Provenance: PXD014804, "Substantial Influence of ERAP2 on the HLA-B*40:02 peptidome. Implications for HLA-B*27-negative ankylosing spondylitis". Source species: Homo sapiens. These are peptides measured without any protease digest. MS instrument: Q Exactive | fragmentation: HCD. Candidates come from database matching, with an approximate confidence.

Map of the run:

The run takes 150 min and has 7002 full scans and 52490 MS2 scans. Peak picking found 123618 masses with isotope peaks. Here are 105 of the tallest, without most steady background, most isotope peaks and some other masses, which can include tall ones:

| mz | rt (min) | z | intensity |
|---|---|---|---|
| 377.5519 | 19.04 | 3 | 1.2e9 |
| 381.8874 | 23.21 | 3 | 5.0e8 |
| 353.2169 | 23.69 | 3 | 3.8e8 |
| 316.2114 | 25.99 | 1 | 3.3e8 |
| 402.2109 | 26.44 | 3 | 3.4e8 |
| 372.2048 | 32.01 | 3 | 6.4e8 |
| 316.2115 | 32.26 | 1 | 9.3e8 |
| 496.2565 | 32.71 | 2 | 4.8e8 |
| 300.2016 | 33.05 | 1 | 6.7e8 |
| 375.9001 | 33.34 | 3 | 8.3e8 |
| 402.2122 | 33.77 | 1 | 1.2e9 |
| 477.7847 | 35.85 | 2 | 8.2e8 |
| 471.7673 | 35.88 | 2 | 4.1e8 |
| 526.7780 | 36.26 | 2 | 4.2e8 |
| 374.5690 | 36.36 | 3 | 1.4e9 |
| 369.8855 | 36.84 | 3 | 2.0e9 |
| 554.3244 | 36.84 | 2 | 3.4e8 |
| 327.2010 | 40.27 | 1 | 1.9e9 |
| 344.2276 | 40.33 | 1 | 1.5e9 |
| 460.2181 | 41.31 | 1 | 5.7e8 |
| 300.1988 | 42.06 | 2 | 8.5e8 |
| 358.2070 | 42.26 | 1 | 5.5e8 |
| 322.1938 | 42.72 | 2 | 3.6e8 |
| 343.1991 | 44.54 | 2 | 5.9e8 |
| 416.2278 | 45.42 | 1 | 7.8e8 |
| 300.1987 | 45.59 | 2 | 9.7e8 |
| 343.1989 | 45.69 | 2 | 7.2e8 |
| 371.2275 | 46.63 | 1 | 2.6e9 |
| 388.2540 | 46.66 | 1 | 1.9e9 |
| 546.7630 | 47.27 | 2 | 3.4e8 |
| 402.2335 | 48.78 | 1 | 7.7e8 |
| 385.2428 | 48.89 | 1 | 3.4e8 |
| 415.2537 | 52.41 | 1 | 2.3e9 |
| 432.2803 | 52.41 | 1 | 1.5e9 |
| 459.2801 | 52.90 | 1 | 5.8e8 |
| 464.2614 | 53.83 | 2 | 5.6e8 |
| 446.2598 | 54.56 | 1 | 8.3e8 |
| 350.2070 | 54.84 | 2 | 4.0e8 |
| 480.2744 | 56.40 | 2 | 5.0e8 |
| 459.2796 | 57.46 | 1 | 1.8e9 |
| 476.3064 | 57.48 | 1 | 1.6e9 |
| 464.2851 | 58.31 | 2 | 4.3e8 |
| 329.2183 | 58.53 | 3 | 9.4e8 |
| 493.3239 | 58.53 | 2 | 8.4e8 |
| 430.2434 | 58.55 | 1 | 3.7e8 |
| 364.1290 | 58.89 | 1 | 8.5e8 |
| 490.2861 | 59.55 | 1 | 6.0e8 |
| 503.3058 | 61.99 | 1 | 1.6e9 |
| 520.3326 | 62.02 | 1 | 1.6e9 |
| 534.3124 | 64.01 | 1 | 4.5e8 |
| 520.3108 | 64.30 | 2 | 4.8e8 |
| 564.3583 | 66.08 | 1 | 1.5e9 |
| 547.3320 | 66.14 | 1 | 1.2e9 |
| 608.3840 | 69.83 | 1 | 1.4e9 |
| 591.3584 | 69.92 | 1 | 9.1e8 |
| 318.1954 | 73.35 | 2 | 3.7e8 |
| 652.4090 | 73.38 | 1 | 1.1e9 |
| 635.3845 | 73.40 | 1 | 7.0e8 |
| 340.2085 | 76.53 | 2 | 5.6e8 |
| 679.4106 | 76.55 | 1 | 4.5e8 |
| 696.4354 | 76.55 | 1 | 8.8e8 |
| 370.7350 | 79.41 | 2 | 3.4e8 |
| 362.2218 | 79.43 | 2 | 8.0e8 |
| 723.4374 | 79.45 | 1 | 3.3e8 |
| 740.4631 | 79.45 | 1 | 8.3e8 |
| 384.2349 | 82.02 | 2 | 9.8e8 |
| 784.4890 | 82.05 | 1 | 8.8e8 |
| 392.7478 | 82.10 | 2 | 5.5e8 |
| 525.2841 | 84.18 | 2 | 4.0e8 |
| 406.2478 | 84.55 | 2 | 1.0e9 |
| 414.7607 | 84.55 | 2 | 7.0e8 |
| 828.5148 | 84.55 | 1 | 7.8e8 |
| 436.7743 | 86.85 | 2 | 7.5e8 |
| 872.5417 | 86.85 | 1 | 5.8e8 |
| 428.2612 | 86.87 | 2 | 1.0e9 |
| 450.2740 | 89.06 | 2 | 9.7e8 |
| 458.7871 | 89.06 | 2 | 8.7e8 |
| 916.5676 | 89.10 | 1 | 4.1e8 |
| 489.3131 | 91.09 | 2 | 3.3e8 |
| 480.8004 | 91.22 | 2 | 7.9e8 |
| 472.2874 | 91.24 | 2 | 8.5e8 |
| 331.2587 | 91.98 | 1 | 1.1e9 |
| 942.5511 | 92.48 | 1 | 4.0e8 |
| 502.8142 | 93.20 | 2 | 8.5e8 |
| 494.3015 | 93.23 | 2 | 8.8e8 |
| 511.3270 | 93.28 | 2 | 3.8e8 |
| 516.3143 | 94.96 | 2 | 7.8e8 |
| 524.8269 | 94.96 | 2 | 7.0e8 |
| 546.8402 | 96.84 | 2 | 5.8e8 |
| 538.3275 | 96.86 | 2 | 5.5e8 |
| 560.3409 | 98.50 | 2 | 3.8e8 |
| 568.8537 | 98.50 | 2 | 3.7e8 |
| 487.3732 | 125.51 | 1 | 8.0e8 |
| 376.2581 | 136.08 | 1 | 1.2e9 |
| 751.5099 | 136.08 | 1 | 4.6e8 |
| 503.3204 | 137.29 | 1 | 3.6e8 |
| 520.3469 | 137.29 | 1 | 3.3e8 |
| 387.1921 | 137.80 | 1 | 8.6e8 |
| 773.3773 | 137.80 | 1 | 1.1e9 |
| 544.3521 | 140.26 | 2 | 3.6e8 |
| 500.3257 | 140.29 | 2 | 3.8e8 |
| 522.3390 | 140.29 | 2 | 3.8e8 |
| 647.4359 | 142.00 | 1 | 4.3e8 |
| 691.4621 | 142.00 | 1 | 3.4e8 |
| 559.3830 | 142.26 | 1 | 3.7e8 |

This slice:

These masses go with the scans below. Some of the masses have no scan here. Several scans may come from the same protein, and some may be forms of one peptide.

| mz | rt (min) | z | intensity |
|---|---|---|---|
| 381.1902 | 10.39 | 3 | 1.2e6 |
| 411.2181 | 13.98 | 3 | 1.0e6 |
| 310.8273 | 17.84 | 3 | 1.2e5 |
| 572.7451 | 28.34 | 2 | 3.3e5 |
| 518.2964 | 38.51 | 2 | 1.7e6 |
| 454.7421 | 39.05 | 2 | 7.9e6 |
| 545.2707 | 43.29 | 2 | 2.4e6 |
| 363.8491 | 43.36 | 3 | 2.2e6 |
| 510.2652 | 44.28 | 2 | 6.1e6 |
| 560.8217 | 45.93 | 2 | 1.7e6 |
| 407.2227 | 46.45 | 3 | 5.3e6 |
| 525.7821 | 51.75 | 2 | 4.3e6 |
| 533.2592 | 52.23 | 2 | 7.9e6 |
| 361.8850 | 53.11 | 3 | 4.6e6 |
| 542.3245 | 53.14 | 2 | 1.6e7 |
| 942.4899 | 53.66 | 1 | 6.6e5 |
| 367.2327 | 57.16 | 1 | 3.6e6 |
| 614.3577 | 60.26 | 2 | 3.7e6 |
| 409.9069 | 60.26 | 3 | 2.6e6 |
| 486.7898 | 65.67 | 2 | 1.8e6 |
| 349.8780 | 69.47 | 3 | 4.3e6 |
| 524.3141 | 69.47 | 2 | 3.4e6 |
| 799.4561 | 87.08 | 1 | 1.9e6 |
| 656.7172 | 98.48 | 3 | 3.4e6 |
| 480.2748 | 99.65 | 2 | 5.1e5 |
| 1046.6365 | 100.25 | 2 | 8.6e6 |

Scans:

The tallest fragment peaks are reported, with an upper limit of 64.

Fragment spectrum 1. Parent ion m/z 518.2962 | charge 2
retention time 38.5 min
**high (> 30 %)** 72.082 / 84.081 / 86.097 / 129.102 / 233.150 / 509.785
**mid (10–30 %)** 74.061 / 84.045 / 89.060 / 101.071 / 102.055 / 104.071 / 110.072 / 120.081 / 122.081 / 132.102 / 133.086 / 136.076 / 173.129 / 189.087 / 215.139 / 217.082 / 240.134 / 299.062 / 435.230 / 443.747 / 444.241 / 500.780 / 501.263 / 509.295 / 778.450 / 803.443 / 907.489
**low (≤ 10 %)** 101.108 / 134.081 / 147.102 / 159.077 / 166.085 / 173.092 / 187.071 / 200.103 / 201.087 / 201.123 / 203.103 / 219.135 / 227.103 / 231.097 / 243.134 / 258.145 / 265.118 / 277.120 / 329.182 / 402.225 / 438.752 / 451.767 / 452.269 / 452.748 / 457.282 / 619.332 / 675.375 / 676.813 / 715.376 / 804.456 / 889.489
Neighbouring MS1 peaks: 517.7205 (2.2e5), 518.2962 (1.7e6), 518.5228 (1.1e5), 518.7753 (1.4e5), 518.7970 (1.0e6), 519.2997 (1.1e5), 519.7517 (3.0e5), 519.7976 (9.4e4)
Candidate: KEAKFAQTL - firm
Source protein: Protein DBF4 homolog A (DBF4, Q9UBU7)
Fragment matches:
imm. T 74.06
imm. E-H2O 84.05
imm. K-NH3 84.08
imm. L/I 86.10
imm. Q 101.07
a1+ 101.11
imm. E 102.06
imm. F 120.08
y1+ 132.10
y2-H2O+ 215.14
y2+ 233.15
b2-H2O+ 240.13
b2+ 258.15
b3+ 329.18
b7++ 402.23
b8-H2O++ 443.75
b8++ 452.75
b4+ 457.28
precursor-H2O++ 509.30
precursor-NH3++ 509.79
y7+ 778.45
b7+ 803.44
y8+ 907.49

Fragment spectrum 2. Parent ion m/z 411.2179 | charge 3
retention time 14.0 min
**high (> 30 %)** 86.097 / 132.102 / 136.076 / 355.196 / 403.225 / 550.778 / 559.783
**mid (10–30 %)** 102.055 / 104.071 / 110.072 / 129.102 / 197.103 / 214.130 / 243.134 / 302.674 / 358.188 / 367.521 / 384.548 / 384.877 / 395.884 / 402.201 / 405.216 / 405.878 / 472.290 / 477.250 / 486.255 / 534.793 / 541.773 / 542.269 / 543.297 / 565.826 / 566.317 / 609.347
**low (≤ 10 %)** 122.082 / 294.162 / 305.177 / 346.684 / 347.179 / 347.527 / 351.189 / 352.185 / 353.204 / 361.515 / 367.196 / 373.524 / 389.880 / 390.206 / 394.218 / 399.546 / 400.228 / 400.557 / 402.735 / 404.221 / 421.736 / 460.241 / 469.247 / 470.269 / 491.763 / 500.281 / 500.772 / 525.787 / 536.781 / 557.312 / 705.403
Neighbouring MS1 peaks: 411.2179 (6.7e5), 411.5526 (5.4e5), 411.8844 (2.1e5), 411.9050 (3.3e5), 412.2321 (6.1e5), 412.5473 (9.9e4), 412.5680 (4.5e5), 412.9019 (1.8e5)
Candidate: YERKKHEEL - firm
Source protein: Ankyrin repeat domain-containing protein 36C (ANKRD36C, Q5JPF3)
Fragment matches:
imm. L/I 86.10
imm. E 102.06
imm. H 110.07
y1+ 132.10
imm. Y 136.08
y2-H2O+ 243.13
b5++ 353.20
precursor-H2O+++ 405.22
b6++ 421.74
y7++ 470.27
b7-H2O++ 477.25
b7++ 486.26
y8-H2O++ 525.79
y8++ 534.79
b8-H2O++ 541.77
b8-NH3++ 542.27
b8++ 550.78
b5+ 705.40

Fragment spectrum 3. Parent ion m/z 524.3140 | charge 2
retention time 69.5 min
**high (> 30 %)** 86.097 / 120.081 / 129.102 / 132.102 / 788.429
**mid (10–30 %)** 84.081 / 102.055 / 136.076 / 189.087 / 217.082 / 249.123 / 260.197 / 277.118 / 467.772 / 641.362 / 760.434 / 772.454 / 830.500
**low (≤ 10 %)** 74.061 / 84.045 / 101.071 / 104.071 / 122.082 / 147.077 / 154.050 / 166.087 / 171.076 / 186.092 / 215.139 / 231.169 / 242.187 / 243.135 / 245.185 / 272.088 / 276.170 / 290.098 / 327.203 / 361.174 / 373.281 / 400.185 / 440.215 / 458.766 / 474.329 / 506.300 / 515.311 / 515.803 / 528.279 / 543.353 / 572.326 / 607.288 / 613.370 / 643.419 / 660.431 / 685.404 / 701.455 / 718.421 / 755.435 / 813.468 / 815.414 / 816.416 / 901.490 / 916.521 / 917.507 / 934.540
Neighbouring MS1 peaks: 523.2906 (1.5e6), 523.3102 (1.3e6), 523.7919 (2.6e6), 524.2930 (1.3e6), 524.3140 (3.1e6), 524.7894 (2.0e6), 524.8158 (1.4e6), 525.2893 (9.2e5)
Candidate: LERELFKL - firm
Source protein: ATP synthase peripheral stalk subunit F6, mitochondrial (ATP5PF, P18859)
Fragment matches:
imm. E-H2O 84.05
imm. K-NH3 84.08
imm. L/I 86.10
imm. E 102.06
imm. F 120.08
y1+ 132.10
a2+ 215.14
y2-H2O+ 242.19
b2+ 243.14
y2+ 260.20
internal FK 276.17
b7++ 458.77
y7++ 467.77
precursor-H2O++ 515.31
precursor-NH3++ 515.80
b4+ 528.28
a5+ 613.37
b5+ 641.36
a6+ 760.43
b6+ 788.43
b7+ 916.52
y7-NH3+ 917.51
y7+ 934.54
Probable second peptide in the scan: SEENITIKL (2+, m/z 523.79): b2+ 217.08, y3+ 373.28, y4+ 474.33, y6+ 701.46, y7+ 830.50

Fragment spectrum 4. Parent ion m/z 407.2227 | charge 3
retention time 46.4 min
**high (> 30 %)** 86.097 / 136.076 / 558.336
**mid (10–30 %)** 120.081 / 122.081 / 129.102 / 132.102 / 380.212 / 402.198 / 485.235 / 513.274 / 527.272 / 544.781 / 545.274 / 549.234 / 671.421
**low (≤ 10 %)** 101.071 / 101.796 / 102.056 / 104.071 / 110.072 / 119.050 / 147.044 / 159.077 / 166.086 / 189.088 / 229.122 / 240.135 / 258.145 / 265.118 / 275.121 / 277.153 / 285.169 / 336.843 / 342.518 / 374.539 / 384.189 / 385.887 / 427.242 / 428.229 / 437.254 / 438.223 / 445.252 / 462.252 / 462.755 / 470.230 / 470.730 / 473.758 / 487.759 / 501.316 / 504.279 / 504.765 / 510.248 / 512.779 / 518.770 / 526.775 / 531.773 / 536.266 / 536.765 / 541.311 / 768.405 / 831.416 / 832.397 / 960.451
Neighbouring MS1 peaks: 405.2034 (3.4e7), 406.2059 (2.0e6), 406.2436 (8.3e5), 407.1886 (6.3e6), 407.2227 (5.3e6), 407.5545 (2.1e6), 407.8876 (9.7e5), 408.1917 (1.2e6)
Candidate: KESGM(+15.99)LGRVNL - good
Source protein: Transmembrane protein 209 (TMEM209, Q96SK2)
Fragment matches:
imm. L/I 86.10
imm. E 102.06
y1+ 132.10
b2-H2O+ 240.14
b2+ 258.15
b5++ 275.12
b4-H2O+ 384.19
precursor-CH4SO+++ 385.89
b4+ 402.20
internal GRVN 427.24
b8++ 438.22
b5-CH4SO+ 485.24
b9++ 487.76
y4+ 501.32
b10-NH3++ 536.27
y5-NH3+ 541.31
b10++ 544.78
b5+ 549.23
y5+ 558.34
y6+ 671.42

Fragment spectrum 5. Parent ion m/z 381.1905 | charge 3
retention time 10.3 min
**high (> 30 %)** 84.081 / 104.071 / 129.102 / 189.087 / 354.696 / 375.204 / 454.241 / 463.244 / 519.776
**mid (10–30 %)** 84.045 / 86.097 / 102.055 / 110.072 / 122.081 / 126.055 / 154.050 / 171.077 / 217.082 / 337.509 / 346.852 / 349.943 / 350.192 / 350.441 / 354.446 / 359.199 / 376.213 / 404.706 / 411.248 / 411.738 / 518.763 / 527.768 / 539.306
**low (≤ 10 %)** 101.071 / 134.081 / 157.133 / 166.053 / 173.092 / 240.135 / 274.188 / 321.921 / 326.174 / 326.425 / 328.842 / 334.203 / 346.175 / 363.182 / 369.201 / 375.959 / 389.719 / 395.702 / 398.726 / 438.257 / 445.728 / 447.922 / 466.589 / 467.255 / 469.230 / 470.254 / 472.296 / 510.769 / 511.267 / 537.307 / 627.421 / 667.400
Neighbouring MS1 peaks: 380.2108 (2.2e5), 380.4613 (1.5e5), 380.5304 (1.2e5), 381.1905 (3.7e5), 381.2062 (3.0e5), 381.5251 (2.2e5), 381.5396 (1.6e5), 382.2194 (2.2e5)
Candidate: SEEEKQHRV - firm
Source protein: Transmembrane protein 209 (TMEM209, Q96SK2)
Fragment matches:
imm. E-H2O 84.05
imm. K-NH3 84.08
imm. Q 101.07
imm. E 102.06
imm. H 110.07
a2+ 189.09
b2+ 217.08
y2+ 274.19
y5++ 334.20
y6-H2O++ 389.72
y6++ 398.73
y3+ 411.25
y7-H2O++ 454.24
y7++ 463.24
y8-H2O++ 518.76
y8++ 527.77
y4+ 539.31
y5+ 667.40

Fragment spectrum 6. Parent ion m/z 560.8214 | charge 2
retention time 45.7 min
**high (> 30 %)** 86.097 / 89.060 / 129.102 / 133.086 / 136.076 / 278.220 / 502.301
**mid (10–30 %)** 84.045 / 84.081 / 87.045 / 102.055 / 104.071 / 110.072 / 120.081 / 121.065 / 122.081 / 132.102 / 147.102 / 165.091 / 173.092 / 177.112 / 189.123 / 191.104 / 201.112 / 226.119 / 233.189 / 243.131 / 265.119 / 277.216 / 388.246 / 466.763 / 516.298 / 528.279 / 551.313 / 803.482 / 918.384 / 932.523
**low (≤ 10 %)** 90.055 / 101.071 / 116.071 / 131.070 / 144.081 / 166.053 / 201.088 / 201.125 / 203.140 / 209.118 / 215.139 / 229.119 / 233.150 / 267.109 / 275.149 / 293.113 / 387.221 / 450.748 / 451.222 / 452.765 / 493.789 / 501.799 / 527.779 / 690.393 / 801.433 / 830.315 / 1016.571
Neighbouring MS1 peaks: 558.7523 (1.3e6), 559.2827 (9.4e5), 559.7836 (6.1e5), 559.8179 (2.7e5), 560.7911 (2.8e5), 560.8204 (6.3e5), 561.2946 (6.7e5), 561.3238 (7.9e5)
Candidate: YERKLIEVA - good
Source protein: Sorting nexin-29 (SNX29, Q8TEQ0)
Fragment matches:
imm. E-H2O 84.05
imm. K-NH3 84.08
imm. L/I 86.10
y1+ 90.06
imm. E 102.06
imm. Y 136.08
y2+ 189.12
a2+ 265.12
b2+ 293.11
b7++ 466.76
b8++ 516.30
b5+ 690.39
b6+ 803.48
b7+ 932.52

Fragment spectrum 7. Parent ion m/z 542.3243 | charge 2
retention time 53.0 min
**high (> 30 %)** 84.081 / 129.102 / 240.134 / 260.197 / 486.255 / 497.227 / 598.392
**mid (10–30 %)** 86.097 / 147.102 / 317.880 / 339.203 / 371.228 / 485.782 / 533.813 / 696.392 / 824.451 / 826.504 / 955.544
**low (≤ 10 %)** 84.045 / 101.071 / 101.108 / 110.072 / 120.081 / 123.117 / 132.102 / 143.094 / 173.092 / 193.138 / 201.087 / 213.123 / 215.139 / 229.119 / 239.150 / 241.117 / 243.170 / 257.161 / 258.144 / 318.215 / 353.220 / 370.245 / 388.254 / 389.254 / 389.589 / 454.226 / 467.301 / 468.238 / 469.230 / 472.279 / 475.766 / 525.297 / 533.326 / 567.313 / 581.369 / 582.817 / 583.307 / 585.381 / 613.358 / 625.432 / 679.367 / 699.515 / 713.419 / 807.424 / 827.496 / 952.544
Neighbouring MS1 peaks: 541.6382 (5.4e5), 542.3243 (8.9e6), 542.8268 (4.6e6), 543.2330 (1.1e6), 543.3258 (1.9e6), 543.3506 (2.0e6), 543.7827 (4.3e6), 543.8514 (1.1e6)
Candidate: KELDPIQKL - firm
Source protein: ATP synthase peripheral stalk subunit F6, mitochondrial (ATP5PF, P18859)
Fragment matches:
imm. E-H2O 84.05
imm. K-NH3 84.08
imm. L/I 86.10
imm. Q 101.07
a1+ 101.11
y1+ 132.10
internal LD 229.12
b2-H2O+ 240.13
b2-NH3+ 241.12
y2-NH3+ 243.17
internal QK 257.16
b2+ 258.14
y2+ 260.20
internal PIQ 339.20
b3-H2O+ 353.22
y3-H2O+ 370.25
b3+ 371.23
y3+ 388.25
internal DPIQ 454.23
b4-NH3+ 469.23
b4+ 486.26
precursor-NH3++ 533.81
y5-NH3+ 581.37
b5+ 583.31
y5+ 598.39
b6-NH3+ 679.37
b6+ 696.39
y6+ 713.42
b7-NH3+ 807.42
b7+ 824.45
y7+ 826.50
b8+ 952.54
y8+ 955.54

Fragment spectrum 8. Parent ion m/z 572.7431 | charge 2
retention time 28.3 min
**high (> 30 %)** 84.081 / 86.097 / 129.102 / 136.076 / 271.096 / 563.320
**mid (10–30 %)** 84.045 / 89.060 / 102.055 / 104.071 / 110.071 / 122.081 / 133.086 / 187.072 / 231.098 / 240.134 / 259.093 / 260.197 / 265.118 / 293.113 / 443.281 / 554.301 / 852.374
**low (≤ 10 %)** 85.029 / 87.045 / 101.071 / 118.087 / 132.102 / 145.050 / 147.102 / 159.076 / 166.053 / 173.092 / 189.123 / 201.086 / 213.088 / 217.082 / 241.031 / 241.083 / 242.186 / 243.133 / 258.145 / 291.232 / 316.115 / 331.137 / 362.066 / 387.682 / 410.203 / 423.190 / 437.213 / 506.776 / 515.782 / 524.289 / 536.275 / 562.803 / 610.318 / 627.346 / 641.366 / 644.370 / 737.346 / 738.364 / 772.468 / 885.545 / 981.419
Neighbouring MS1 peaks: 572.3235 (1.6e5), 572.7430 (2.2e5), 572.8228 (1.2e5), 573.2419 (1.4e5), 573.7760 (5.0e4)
Candidate: YEDSNIKEM(+15.99) - firm
Source protein: IQ domain-containing protein C (IQCC, Q4KMZ1)
Fragment matches:
imm. E-H2O 84.05
imm. K-NH3 84.08
imm. L/I 86.10
imm. E 102.06
imm. Y 136.08
y1+ 166.05
y2-CH4SO+ 231.10
a2+ 265.12
b2+ 293.11
y3+ 423.19
y4+ 536.28
y6+ 737.35
y7+ 852.37
y8+ 981.42

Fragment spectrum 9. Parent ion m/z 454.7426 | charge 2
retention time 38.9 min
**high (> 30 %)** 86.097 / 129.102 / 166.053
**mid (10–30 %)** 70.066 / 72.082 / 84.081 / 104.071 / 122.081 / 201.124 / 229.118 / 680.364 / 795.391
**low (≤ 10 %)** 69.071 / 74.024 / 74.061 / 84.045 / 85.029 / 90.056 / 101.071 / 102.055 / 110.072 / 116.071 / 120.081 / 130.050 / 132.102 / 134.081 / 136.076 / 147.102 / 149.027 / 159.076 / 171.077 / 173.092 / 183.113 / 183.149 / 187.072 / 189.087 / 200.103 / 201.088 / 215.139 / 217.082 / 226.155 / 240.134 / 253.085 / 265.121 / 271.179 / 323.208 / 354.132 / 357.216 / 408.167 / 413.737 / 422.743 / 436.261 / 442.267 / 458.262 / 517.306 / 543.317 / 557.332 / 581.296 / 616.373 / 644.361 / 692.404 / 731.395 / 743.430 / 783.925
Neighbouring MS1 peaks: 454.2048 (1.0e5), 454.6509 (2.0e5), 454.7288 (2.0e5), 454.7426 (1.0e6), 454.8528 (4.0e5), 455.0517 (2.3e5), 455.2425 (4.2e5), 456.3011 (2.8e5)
Candidate: IDVKVTSM(+15.99) - firm
Source protein: Putative phospholipase B-like 2 (PLBD2, Q8NHP8)
Fragment matches:
imm. V 72.08
imm. T 74.06
imm. K-NH3 84.08
imm. L/I 86.10
y1-CH4SO+ 102.06
y1+ 166.05
y2-CH4SO+ 189.09
a2+ 201.12
b2+ 229.12
y2+ 253.09
y3+ 354.13
precursor-CH4SO++ 422.74
internal DVKV 442.27
y5+ 581.30
y6+ 680.36
y7-CH4SO+ 731.40
b7+ 743.43
y7+ 795.39

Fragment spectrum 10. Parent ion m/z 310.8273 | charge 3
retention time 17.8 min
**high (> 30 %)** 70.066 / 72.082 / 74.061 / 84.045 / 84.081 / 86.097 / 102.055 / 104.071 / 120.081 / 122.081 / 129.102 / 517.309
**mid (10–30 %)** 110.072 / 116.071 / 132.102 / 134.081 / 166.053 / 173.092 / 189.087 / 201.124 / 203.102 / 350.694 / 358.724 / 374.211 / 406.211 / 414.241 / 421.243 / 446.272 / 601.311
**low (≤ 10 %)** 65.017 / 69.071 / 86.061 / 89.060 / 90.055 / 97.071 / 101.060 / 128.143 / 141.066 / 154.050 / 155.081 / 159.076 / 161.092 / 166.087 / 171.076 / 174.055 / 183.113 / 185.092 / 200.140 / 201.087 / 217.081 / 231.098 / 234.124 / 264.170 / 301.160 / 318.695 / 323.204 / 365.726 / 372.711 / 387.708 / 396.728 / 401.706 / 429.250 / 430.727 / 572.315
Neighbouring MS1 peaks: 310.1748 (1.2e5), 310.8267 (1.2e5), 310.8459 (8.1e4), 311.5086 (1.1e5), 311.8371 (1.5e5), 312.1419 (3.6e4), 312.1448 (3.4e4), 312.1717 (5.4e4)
Candidate: TEVGKHIM(+15.99) - fair
Source protein: Cytosolic 10-formyltetrahydrofolate dehydrogenase (ALDH1L1, O75891), if the peptide is right
Fragment matches:
imm. V 72.08
a1+ 74.06
imm. E-H2O 84.05
imm. K-NH3 84.08
imm. L/I 86.10
imm. E 102.06
imm. H 110.07
y1+ 166.05
a2+ 203.10
b2+ 231.10
y5++ 301.16
y6-CH4SO++ 318.70
y6++ 350.69
b7-H2O++ 374.21
y7-H2O++ 406.21
y5+ 601.31

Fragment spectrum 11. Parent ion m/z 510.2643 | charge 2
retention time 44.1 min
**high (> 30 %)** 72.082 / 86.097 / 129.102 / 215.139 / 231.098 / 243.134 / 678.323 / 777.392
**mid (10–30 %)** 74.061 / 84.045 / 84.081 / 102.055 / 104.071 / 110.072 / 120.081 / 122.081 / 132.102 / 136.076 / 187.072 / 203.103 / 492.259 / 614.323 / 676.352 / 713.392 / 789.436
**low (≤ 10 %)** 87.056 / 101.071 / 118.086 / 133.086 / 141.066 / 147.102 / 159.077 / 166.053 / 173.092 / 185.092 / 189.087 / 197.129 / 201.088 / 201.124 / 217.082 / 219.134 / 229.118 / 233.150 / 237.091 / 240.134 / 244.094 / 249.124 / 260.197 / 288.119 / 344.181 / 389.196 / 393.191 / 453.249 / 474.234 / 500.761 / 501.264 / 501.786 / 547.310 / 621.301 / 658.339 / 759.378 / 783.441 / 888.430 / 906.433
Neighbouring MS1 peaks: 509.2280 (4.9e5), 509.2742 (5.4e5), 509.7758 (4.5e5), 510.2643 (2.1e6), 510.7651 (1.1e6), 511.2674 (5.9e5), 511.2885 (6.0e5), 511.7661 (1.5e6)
Candidate: LEVGEVRAM(+15.99) - firm
Source protein: GTPase-activating protein and VPS9 domain-containing protein 1 (GAPVD1, Q14C86)
Fragment matches:
imm. V 72.08
imm. E-H2O 84.05
imm. L/I 86.10
imm. E 102.06
internal GE-CO 159.08
y1+ 166.05
y2-CH4SO+ 173.09
internal GE 187.07
internal EV-CO 201.12
a2+ 215.14
internal EV 229.12
y2+ 237.09
b2+ 243.13
y7++ 389.20
y3+ 393.19
y4+ 492.26
y6-CH4SO+ 614.32
y5+ 621.30
y6+ 678.32
y7-CH4SO+ 713.39
y7-H2O+ 759.38
y7+ 777.39
b7+ 783.44
y8-H2O+ 888.43
y8+ 906.43

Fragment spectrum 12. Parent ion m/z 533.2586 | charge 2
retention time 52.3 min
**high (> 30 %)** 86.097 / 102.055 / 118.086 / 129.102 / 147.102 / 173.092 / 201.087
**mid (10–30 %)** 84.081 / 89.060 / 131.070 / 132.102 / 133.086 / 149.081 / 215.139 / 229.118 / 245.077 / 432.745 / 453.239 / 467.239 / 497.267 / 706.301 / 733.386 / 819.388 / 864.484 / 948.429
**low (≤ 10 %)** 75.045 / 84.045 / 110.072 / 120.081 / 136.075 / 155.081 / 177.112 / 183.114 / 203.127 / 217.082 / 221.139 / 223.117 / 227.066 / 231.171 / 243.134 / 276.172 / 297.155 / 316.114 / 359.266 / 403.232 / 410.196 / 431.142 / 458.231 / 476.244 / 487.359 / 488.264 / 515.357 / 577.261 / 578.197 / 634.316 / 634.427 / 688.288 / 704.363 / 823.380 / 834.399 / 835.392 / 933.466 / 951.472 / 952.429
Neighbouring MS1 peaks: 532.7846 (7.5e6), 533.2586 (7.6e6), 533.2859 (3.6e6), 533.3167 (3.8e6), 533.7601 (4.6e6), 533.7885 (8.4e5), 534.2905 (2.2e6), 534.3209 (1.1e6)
Candidate: LEKGFEDEV - firm
Source protein: eIF5-mimic protein 2 (BZW1, Q7L1Q6)
Fragment matches:
imm. E-H2O 84.05
imm. K-NH3 84.08
imm. L/I 86.10
imm. E 102.06
y1+ 118.09
imm. F 120.08
a2+ 215.14
y2-H2O+ 229.12
b2+ 243.13
b7++ 410.20
b6+ 704.36
b7+ 819.39
y7+ 823.38
b8+ 948.43
y8+ 952.43
Probable second peptide in the scan: AEDDFKKVL (2+, m/z 532.78): y1+ 132.10, b2+ 201.09, y2+ 231.17, b3+ 316.11, y3+ 359.27, b4+ 431.14, y4+ 487.36, y5+ 634.43, b6+ 706.30, b7+ 834.40, y7+ 864.48, b8+ 933.47

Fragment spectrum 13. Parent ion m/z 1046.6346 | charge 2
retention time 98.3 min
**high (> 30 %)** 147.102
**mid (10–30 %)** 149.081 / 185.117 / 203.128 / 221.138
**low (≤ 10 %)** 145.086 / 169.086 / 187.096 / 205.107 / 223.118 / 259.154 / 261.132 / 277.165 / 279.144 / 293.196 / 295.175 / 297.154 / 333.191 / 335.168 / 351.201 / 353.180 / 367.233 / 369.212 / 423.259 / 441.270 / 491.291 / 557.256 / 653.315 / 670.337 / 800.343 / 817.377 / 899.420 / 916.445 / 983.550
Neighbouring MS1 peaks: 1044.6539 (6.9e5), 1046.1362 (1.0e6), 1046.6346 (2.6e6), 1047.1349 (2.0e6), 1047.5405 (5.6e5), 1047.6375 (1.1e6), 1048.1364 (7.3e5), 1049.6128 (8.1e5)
Candidate: unidentified

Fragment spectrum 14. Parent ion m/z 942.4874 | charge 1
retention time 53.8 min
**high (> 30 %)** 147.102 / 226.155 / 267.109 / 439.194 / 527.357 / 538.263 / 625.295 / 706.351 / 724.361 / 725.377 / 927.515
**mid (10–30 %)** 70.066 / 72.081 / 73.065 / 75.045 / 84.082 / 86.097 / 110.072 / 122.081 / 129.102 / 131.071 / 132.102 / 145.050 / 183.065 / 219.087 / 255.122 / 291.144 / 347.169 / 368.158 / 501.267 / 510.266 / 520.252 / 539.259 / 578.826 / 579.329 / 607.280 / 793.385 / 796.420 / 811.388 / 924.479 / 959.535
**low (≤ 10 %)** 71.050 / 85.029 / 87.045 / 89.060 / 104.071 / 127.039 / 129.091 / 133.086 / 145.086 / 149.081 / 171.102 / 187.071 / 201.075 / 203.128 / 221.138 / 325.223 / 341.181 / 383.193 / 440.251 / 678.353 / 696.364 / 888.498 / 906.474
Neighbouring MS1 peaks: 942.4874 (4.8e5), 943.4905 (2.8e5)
Candidate: HETAVSVSL - firm
Source protein: Phospholipid-transporting ATPase IF (ATP11B, Q9Y2G3)
Fragment matches:
imm. V 72.08
imm. L/I 86.10
imm. H 110.07
y1+ 132.10
b2+ 267.11
b3+ 368.16
b4+ 439.19
a5+ 510.27
b5-H2O+ 520.25
b5+ 538.26
b6-H2O+ 607.28
b6+ 625.30
a7+ 696.36
b7-H2O+ 706.35
b7+ 724.36
b8-H2O+ 793.39
b8+ 811.39
precursor-H2O+ 924.48

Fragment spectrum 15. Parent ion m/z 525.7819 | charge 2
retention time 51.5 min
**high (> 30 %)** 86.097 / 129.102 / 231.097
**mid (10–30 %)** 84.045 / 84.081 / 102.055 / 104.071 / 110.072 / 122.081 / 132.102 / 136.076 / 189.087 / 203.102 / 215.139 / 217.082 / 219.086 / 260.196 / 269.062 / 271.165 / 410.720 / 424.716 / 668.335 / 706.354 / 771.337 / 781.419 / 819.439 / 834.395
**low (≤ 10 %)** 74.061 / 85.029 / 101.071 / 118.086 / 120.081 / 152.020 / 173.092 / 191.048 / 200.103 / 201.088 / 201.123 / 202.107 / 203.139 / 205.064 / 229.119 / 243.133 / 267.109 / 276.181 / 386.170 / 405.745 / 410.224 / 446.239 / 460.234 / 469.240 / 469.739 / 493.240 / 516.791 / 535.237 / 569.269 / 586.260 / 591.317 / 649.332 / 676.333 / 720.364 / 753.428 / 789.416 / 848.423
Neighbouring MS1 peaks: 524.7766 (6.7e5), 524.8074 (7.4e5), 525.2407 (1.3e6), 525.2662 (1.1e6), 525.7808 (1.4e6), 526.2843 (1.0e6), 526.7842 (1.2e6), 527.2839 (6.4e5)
Candidate: (-17.03)-QESAAKLHAL - tentative; or SLPVHGEQAL - speculative
The evidence is split between these peptides.
Source protein: HAUS augmin-like complex subunit 7 (HAUS7, Q99871), if the peptide is right
Fragment matches, assuming the first:
a1+ 84.05
imm. K-NH3 84.08
imm. L/I 86.10
imm. Q 101.07
imm. E 102.06
imm. H 110.07
y1+ 132.10
y2+ 203.14
y8++ 405.75
b8++ 424.72
b9++ 460.23
b8+ 848.42

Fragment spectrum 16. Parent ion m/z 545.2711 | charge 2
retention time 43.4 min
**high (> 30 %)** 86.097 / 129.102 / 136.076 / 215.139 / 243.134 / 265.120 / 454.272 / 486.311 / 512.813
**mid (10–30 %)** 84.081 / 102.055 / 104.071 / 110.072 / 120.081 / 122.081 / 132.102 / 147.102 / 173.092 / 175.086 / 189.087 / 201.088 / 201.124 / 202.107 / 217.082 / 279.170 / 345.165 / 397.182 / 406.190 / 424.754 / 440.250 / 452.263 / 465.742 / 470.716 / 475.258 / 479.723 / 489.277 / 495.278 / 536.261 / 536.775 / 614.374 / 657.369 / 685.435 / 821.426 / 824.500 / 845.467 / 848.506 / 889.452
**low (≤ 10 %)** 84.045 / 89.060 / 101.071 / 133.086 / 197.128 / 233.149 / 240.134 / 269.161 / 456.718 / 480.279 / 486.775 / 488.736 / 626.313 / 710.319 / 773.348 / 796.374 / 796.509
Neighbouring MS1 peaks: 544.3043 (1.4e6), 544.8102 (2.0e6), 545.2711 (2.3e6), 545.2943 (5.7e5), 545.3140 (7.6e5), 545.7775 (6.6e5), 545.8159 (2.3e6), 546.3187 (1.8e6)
Candidate: AETDRHTFL - good
Source protein: E3 ubiquitin-protein ligase TRIM62 (TRIM62, Q9BVG3)
Fragment matches:
imm. E-H2O 84.05
imm. L/I 86.10
imm. E 102.06
imm. H 110.07
imm. F 120.08
y1+ 132.10
a2+ 173.09
b2+ 201.09
y2+ 279.17
b7-H2O++ 397.18
b7++ 406.19
b8-H2O++ 470.72
b8++ 479.72
precursor-H2O++ 536.26
b6+ 710.32
y7+ 889.45

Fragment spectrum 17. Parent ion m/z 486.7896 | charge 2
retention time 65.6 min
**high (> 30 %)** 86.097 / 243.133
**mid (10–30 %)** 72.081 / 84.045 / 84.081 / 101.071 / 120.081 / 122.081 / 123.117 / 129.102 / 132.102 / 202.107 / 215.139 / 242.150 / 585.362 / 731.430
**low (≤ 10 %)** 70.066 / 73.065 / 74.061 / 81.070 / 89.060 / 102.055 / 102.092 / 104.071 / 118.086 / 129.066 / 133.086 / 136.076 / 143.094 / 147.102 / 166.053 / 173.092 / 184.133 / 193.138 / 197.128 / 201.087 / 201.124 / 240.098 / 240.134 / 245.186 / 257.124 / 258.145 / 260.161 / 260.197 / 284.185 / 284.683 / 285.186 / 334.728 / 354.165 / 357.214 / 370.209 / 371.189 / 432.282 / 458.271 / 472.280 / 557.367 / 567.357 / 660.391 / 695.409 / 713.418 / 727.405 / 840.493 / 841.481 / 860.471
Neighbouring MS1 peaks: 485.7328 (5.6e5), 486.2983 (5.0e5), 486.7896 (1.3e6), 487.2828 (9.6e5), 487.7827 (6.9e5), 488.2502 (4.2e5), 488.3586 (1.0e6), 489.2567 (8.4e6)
Candidate: KETLIQQL - firm
Source protein: Kinesin-like protein KIF20B (KIF20B, Q96Q89)
Fragment matches:
imm. T 74.06
imm. E-H2O 84.05
imm. K-NH3 84.08
imm. L/I 86.10
imm. Q 101.07
imm. E 102.06
y1+ 132.10
b2-H2O+ 240.13
y2-H2O+ 242.15
y2-NH3+ 243.13
b2+ 258.15
y2+ 260.16
b6++ 357.21
y3-H2O+ 370.21
y3-NH3+ 371.19
b4+ 472.28
a5+ 557.37
b5-H2O+ 567.36
b5+ 585.36
b6-H2O+ 695.41
b6+ 713.42
b7+ 841.48

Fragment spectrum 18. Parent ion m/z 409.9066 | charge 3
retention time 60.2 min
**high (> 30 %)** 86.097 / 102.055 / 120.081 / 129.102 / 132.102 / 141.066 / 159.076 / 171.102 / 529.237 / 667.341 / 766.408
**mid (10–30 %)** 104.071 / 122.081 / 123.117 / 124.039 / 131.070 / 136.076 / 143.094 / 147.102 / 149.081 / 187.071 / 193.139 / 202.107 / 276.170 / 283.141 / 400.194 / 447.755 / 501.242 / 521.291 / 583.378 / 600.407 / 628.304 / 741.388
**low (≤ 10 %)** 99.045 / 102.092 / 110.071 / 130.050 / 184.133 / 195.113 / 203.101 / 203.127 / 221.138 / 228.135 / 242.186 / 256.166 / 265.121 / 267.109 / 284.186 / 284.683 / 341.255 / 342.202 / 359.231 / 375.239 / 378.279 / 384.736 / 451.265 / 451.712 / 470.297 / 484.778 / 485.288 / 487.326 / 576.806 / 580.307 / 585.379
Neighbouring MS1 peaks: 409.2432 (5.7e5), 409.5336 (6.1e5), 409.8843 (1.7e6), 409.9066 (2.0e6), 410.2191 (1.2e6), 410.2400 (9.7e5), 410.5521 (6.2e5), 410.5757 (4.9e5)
Candidate: RENEVLKVQL - firm
Source protein: Sorting nexin-29 (SNX29, Q8TEQ0)
Fragment matches:
imm. L/I 86.10
imm. E 102.06
y1+ 132.10
b4++ 265.12
internal VLK 341.26
y3-NH3+ 342.20
y3+ 359.23
b3+ 400.19
y4-NH3+ 470.30
b8++ 484.78
y4+ 487.33
a4+ 501.24
b4+ 529.24
y5-NH3+ 583.38
y5+ 600.41
b5+ 628.30
b6+ 741.39

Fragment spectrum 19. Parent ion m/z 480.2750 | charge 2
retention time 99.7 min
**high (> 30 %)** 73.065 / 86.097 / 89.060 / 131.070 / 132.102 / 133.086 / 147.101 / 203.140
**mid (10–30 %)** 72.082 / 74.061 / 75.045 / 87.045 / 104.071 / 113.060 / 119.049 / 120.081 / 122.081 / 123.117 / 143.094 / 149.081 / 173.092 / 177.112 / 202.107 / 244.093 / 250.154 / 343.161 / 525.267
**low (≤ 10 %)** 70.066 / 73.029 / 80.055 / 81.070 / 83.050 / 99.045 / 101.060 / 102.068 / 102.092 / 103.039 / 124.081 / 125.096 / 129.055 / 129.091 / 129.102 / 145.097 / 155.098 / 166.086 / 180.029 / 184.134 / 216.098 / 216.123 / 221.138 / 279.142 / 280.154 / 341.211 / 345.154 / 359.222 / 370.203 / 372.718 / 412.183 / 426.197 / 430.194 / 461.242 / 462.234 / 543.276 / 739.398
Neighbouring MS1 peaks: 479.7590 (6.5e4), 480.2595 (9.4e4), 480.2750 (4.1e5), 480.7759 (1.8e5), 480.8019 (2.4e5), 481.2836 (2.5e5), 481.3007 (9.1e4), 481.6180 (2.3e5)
Candidate: NEVSLLTAL - good
Source protein: Peroxisome proliferator-activated receptor gamma coactivator-related protein 1 (PPRC1, Q5VV67)
Fragment matches:
imm. V 72.08
imm. T 74.06
imm. L/I 86.10
y1+ 132.10
y2+ 203.14
a2+ 216.10
b2+ 244.09
b3+ 343.16
b4-H2O+ 412.18
b4+ 430.19
b5-H2O+ 525.27
b5+ 543.28
b7-H2O+ 739.40

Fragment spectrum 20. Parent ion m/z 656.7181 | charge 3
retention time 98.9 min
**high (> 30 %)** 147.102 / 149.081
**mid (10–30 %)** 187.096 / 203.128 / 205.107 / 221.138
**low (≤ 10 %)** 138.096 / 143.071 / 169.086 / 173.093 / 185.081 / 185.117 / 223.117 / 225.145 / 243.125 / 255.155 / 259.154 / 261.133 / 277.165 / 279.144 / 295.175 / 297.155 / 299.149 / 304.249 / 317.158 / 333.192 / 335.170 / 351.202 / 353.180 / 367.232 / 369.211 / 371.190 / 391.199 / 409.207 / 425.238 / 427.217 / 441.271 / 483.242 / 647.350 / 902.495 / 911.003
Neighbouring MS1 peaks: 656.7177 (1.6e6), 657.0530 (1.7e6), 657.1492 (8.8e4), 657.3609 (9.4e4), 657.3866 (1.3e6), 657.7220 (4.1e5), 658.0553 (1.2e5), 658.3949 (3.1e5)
Candidate: unassigned

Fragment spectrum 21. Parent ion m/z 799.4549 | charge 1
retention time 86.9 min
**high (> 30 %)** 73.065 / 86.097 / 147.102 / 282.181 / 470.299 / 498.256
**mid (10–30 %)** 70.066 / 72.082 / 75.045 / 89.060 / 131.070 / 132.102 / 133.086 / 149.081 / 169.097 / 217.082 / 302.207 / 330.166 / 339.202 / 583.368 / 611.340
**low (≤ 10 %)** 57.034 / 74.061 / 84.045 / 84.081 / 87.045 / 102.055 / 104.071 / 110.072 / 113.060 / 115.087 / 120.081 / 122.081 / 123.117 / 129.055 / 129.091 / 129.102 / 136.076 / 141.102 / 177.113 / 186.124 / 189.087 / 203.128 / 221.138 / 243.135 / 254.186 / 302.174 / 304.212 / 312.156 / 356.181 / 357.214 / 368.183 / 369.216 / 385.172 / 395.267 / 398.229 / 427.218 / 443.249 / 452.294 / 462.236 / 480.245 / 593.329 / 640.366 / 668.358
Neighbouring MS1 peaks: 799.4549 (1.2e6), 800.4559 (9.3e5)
Candidate: SELPALGI - firm
Source protein: Ribosomal biogenesis protein LAS1L (LAS1L, Q9Y4W2)
Fragment matches:
imm. P 70.07
imm. E-H2O 84.05
imm. L/I 86.10
imm. E 102.06
y1+ 132.10
a2+ 189.09
b2+ 217.08
internal LPA 282.18
a3+ 302.17
y3+ 302.21
b3+ 330.17
internal PALG 339.20
internal LPAL 395.27
b4+ 427.22
y5+ 470.30
b5-H2O+ 480.25
b5+ 498.26
b6-H2O+ 593.33
b6+ 611.34
a7+ 640.37
b7+ 668.36

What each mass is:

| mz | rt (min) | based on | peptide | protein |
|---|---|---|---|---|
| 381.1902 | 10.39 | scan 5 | SEEEKQHRV | TMEM209 |
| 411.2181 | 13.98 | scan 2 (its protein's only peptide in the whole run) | YERKKHEEL | ANKRD36C (rests on one peptide) |
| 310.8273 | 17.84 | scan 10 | TEVGKHIM(+15.99) (uncertain) | ALDH1L1, if the peptide is right |
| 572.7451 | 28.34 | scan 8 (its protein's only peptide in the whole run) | YEDSNIKEM(+15.99) | IQCC (rests on one peptide) |
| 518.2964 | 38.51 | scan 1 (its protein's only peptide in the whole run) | KEAKFAQTL | DBF4 (rests on one peptide) |
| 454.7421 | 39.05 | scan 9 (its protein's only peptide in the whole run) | IDVKVTSM(+15.99) | PLBD2 (rests on one peptide) |
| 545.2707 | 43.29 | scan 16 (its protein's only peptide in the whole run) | AETDRHTFL | TRIM62 (rests on one peptide) |
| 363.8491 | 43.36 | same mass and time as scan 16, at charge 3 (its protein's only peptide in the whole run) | AETDRHTFL | TRIM62 (rests on one peptide) |
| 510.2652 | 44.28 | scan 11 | LEVGEVRAM(+15.99) | GAPVD1 |
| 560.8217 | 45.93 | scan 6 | YERKLIEVA | SNX29 |
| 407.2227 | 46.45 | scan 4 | KESGM(+15.99)LGRVNL | TMEM209 |
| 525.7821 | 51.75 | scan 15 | (-17.03)-QESAAKLHAL (only a guess) | HAUS7, if the peptide is right |
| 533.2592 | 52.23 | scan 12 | LEKGFEDEV | BZW1 |
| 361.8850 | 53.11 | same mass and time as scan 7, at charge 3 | KELDPIQKL | ATP5PF |
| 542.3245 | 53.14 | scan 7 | KELDPIQKL | ATP5PF |
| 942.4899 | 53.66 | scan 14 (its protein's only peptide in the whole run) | HETAVSVSL | ATP11B (rests on one peptide) |
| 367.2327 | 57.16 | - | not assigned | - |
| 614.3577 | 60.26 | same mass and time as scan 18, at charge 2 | RENEVLKVQL | SNX29 |
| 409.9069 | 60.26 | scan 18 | RENEVLKVQL | SNX29 |
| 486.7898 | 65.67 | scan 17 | KETLIQQL | KIF20B |
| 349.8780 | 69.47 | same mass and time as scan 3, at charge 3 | LERELFKL | ATP5PF |
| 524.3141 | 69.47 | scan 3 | LERELFKL | ATP5PF |
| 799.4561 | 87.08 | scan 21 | SELPALGI | LAS1L |
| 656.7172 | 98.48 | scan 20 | not assigned | - |
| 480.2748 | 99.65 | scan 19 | NEVSLLTAL | PPRC1 |
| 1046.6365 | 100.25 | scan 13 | not assigned | - |

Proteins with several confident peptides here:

- Scans 3 and 7: 2 peptides of ATP synthase peripheral stalk subunit F6, mitochondrial (ATP5PF, P18859). These scans cover residues 34-42 and 71-78 of its 108 residues.
- Scans 4 and 5: 2 peptides of Transmembrane protein 209 (TMEM209, Q96SK2). These scans cover residues 248-256 and 538-548 of its 561 residues.
- Scans 6 and 18: 2 peptides of Sorting nexin-29 (SNX29, Q8TEQ0). These scans cover residues 532-541 and 588-596 of its 813 residues.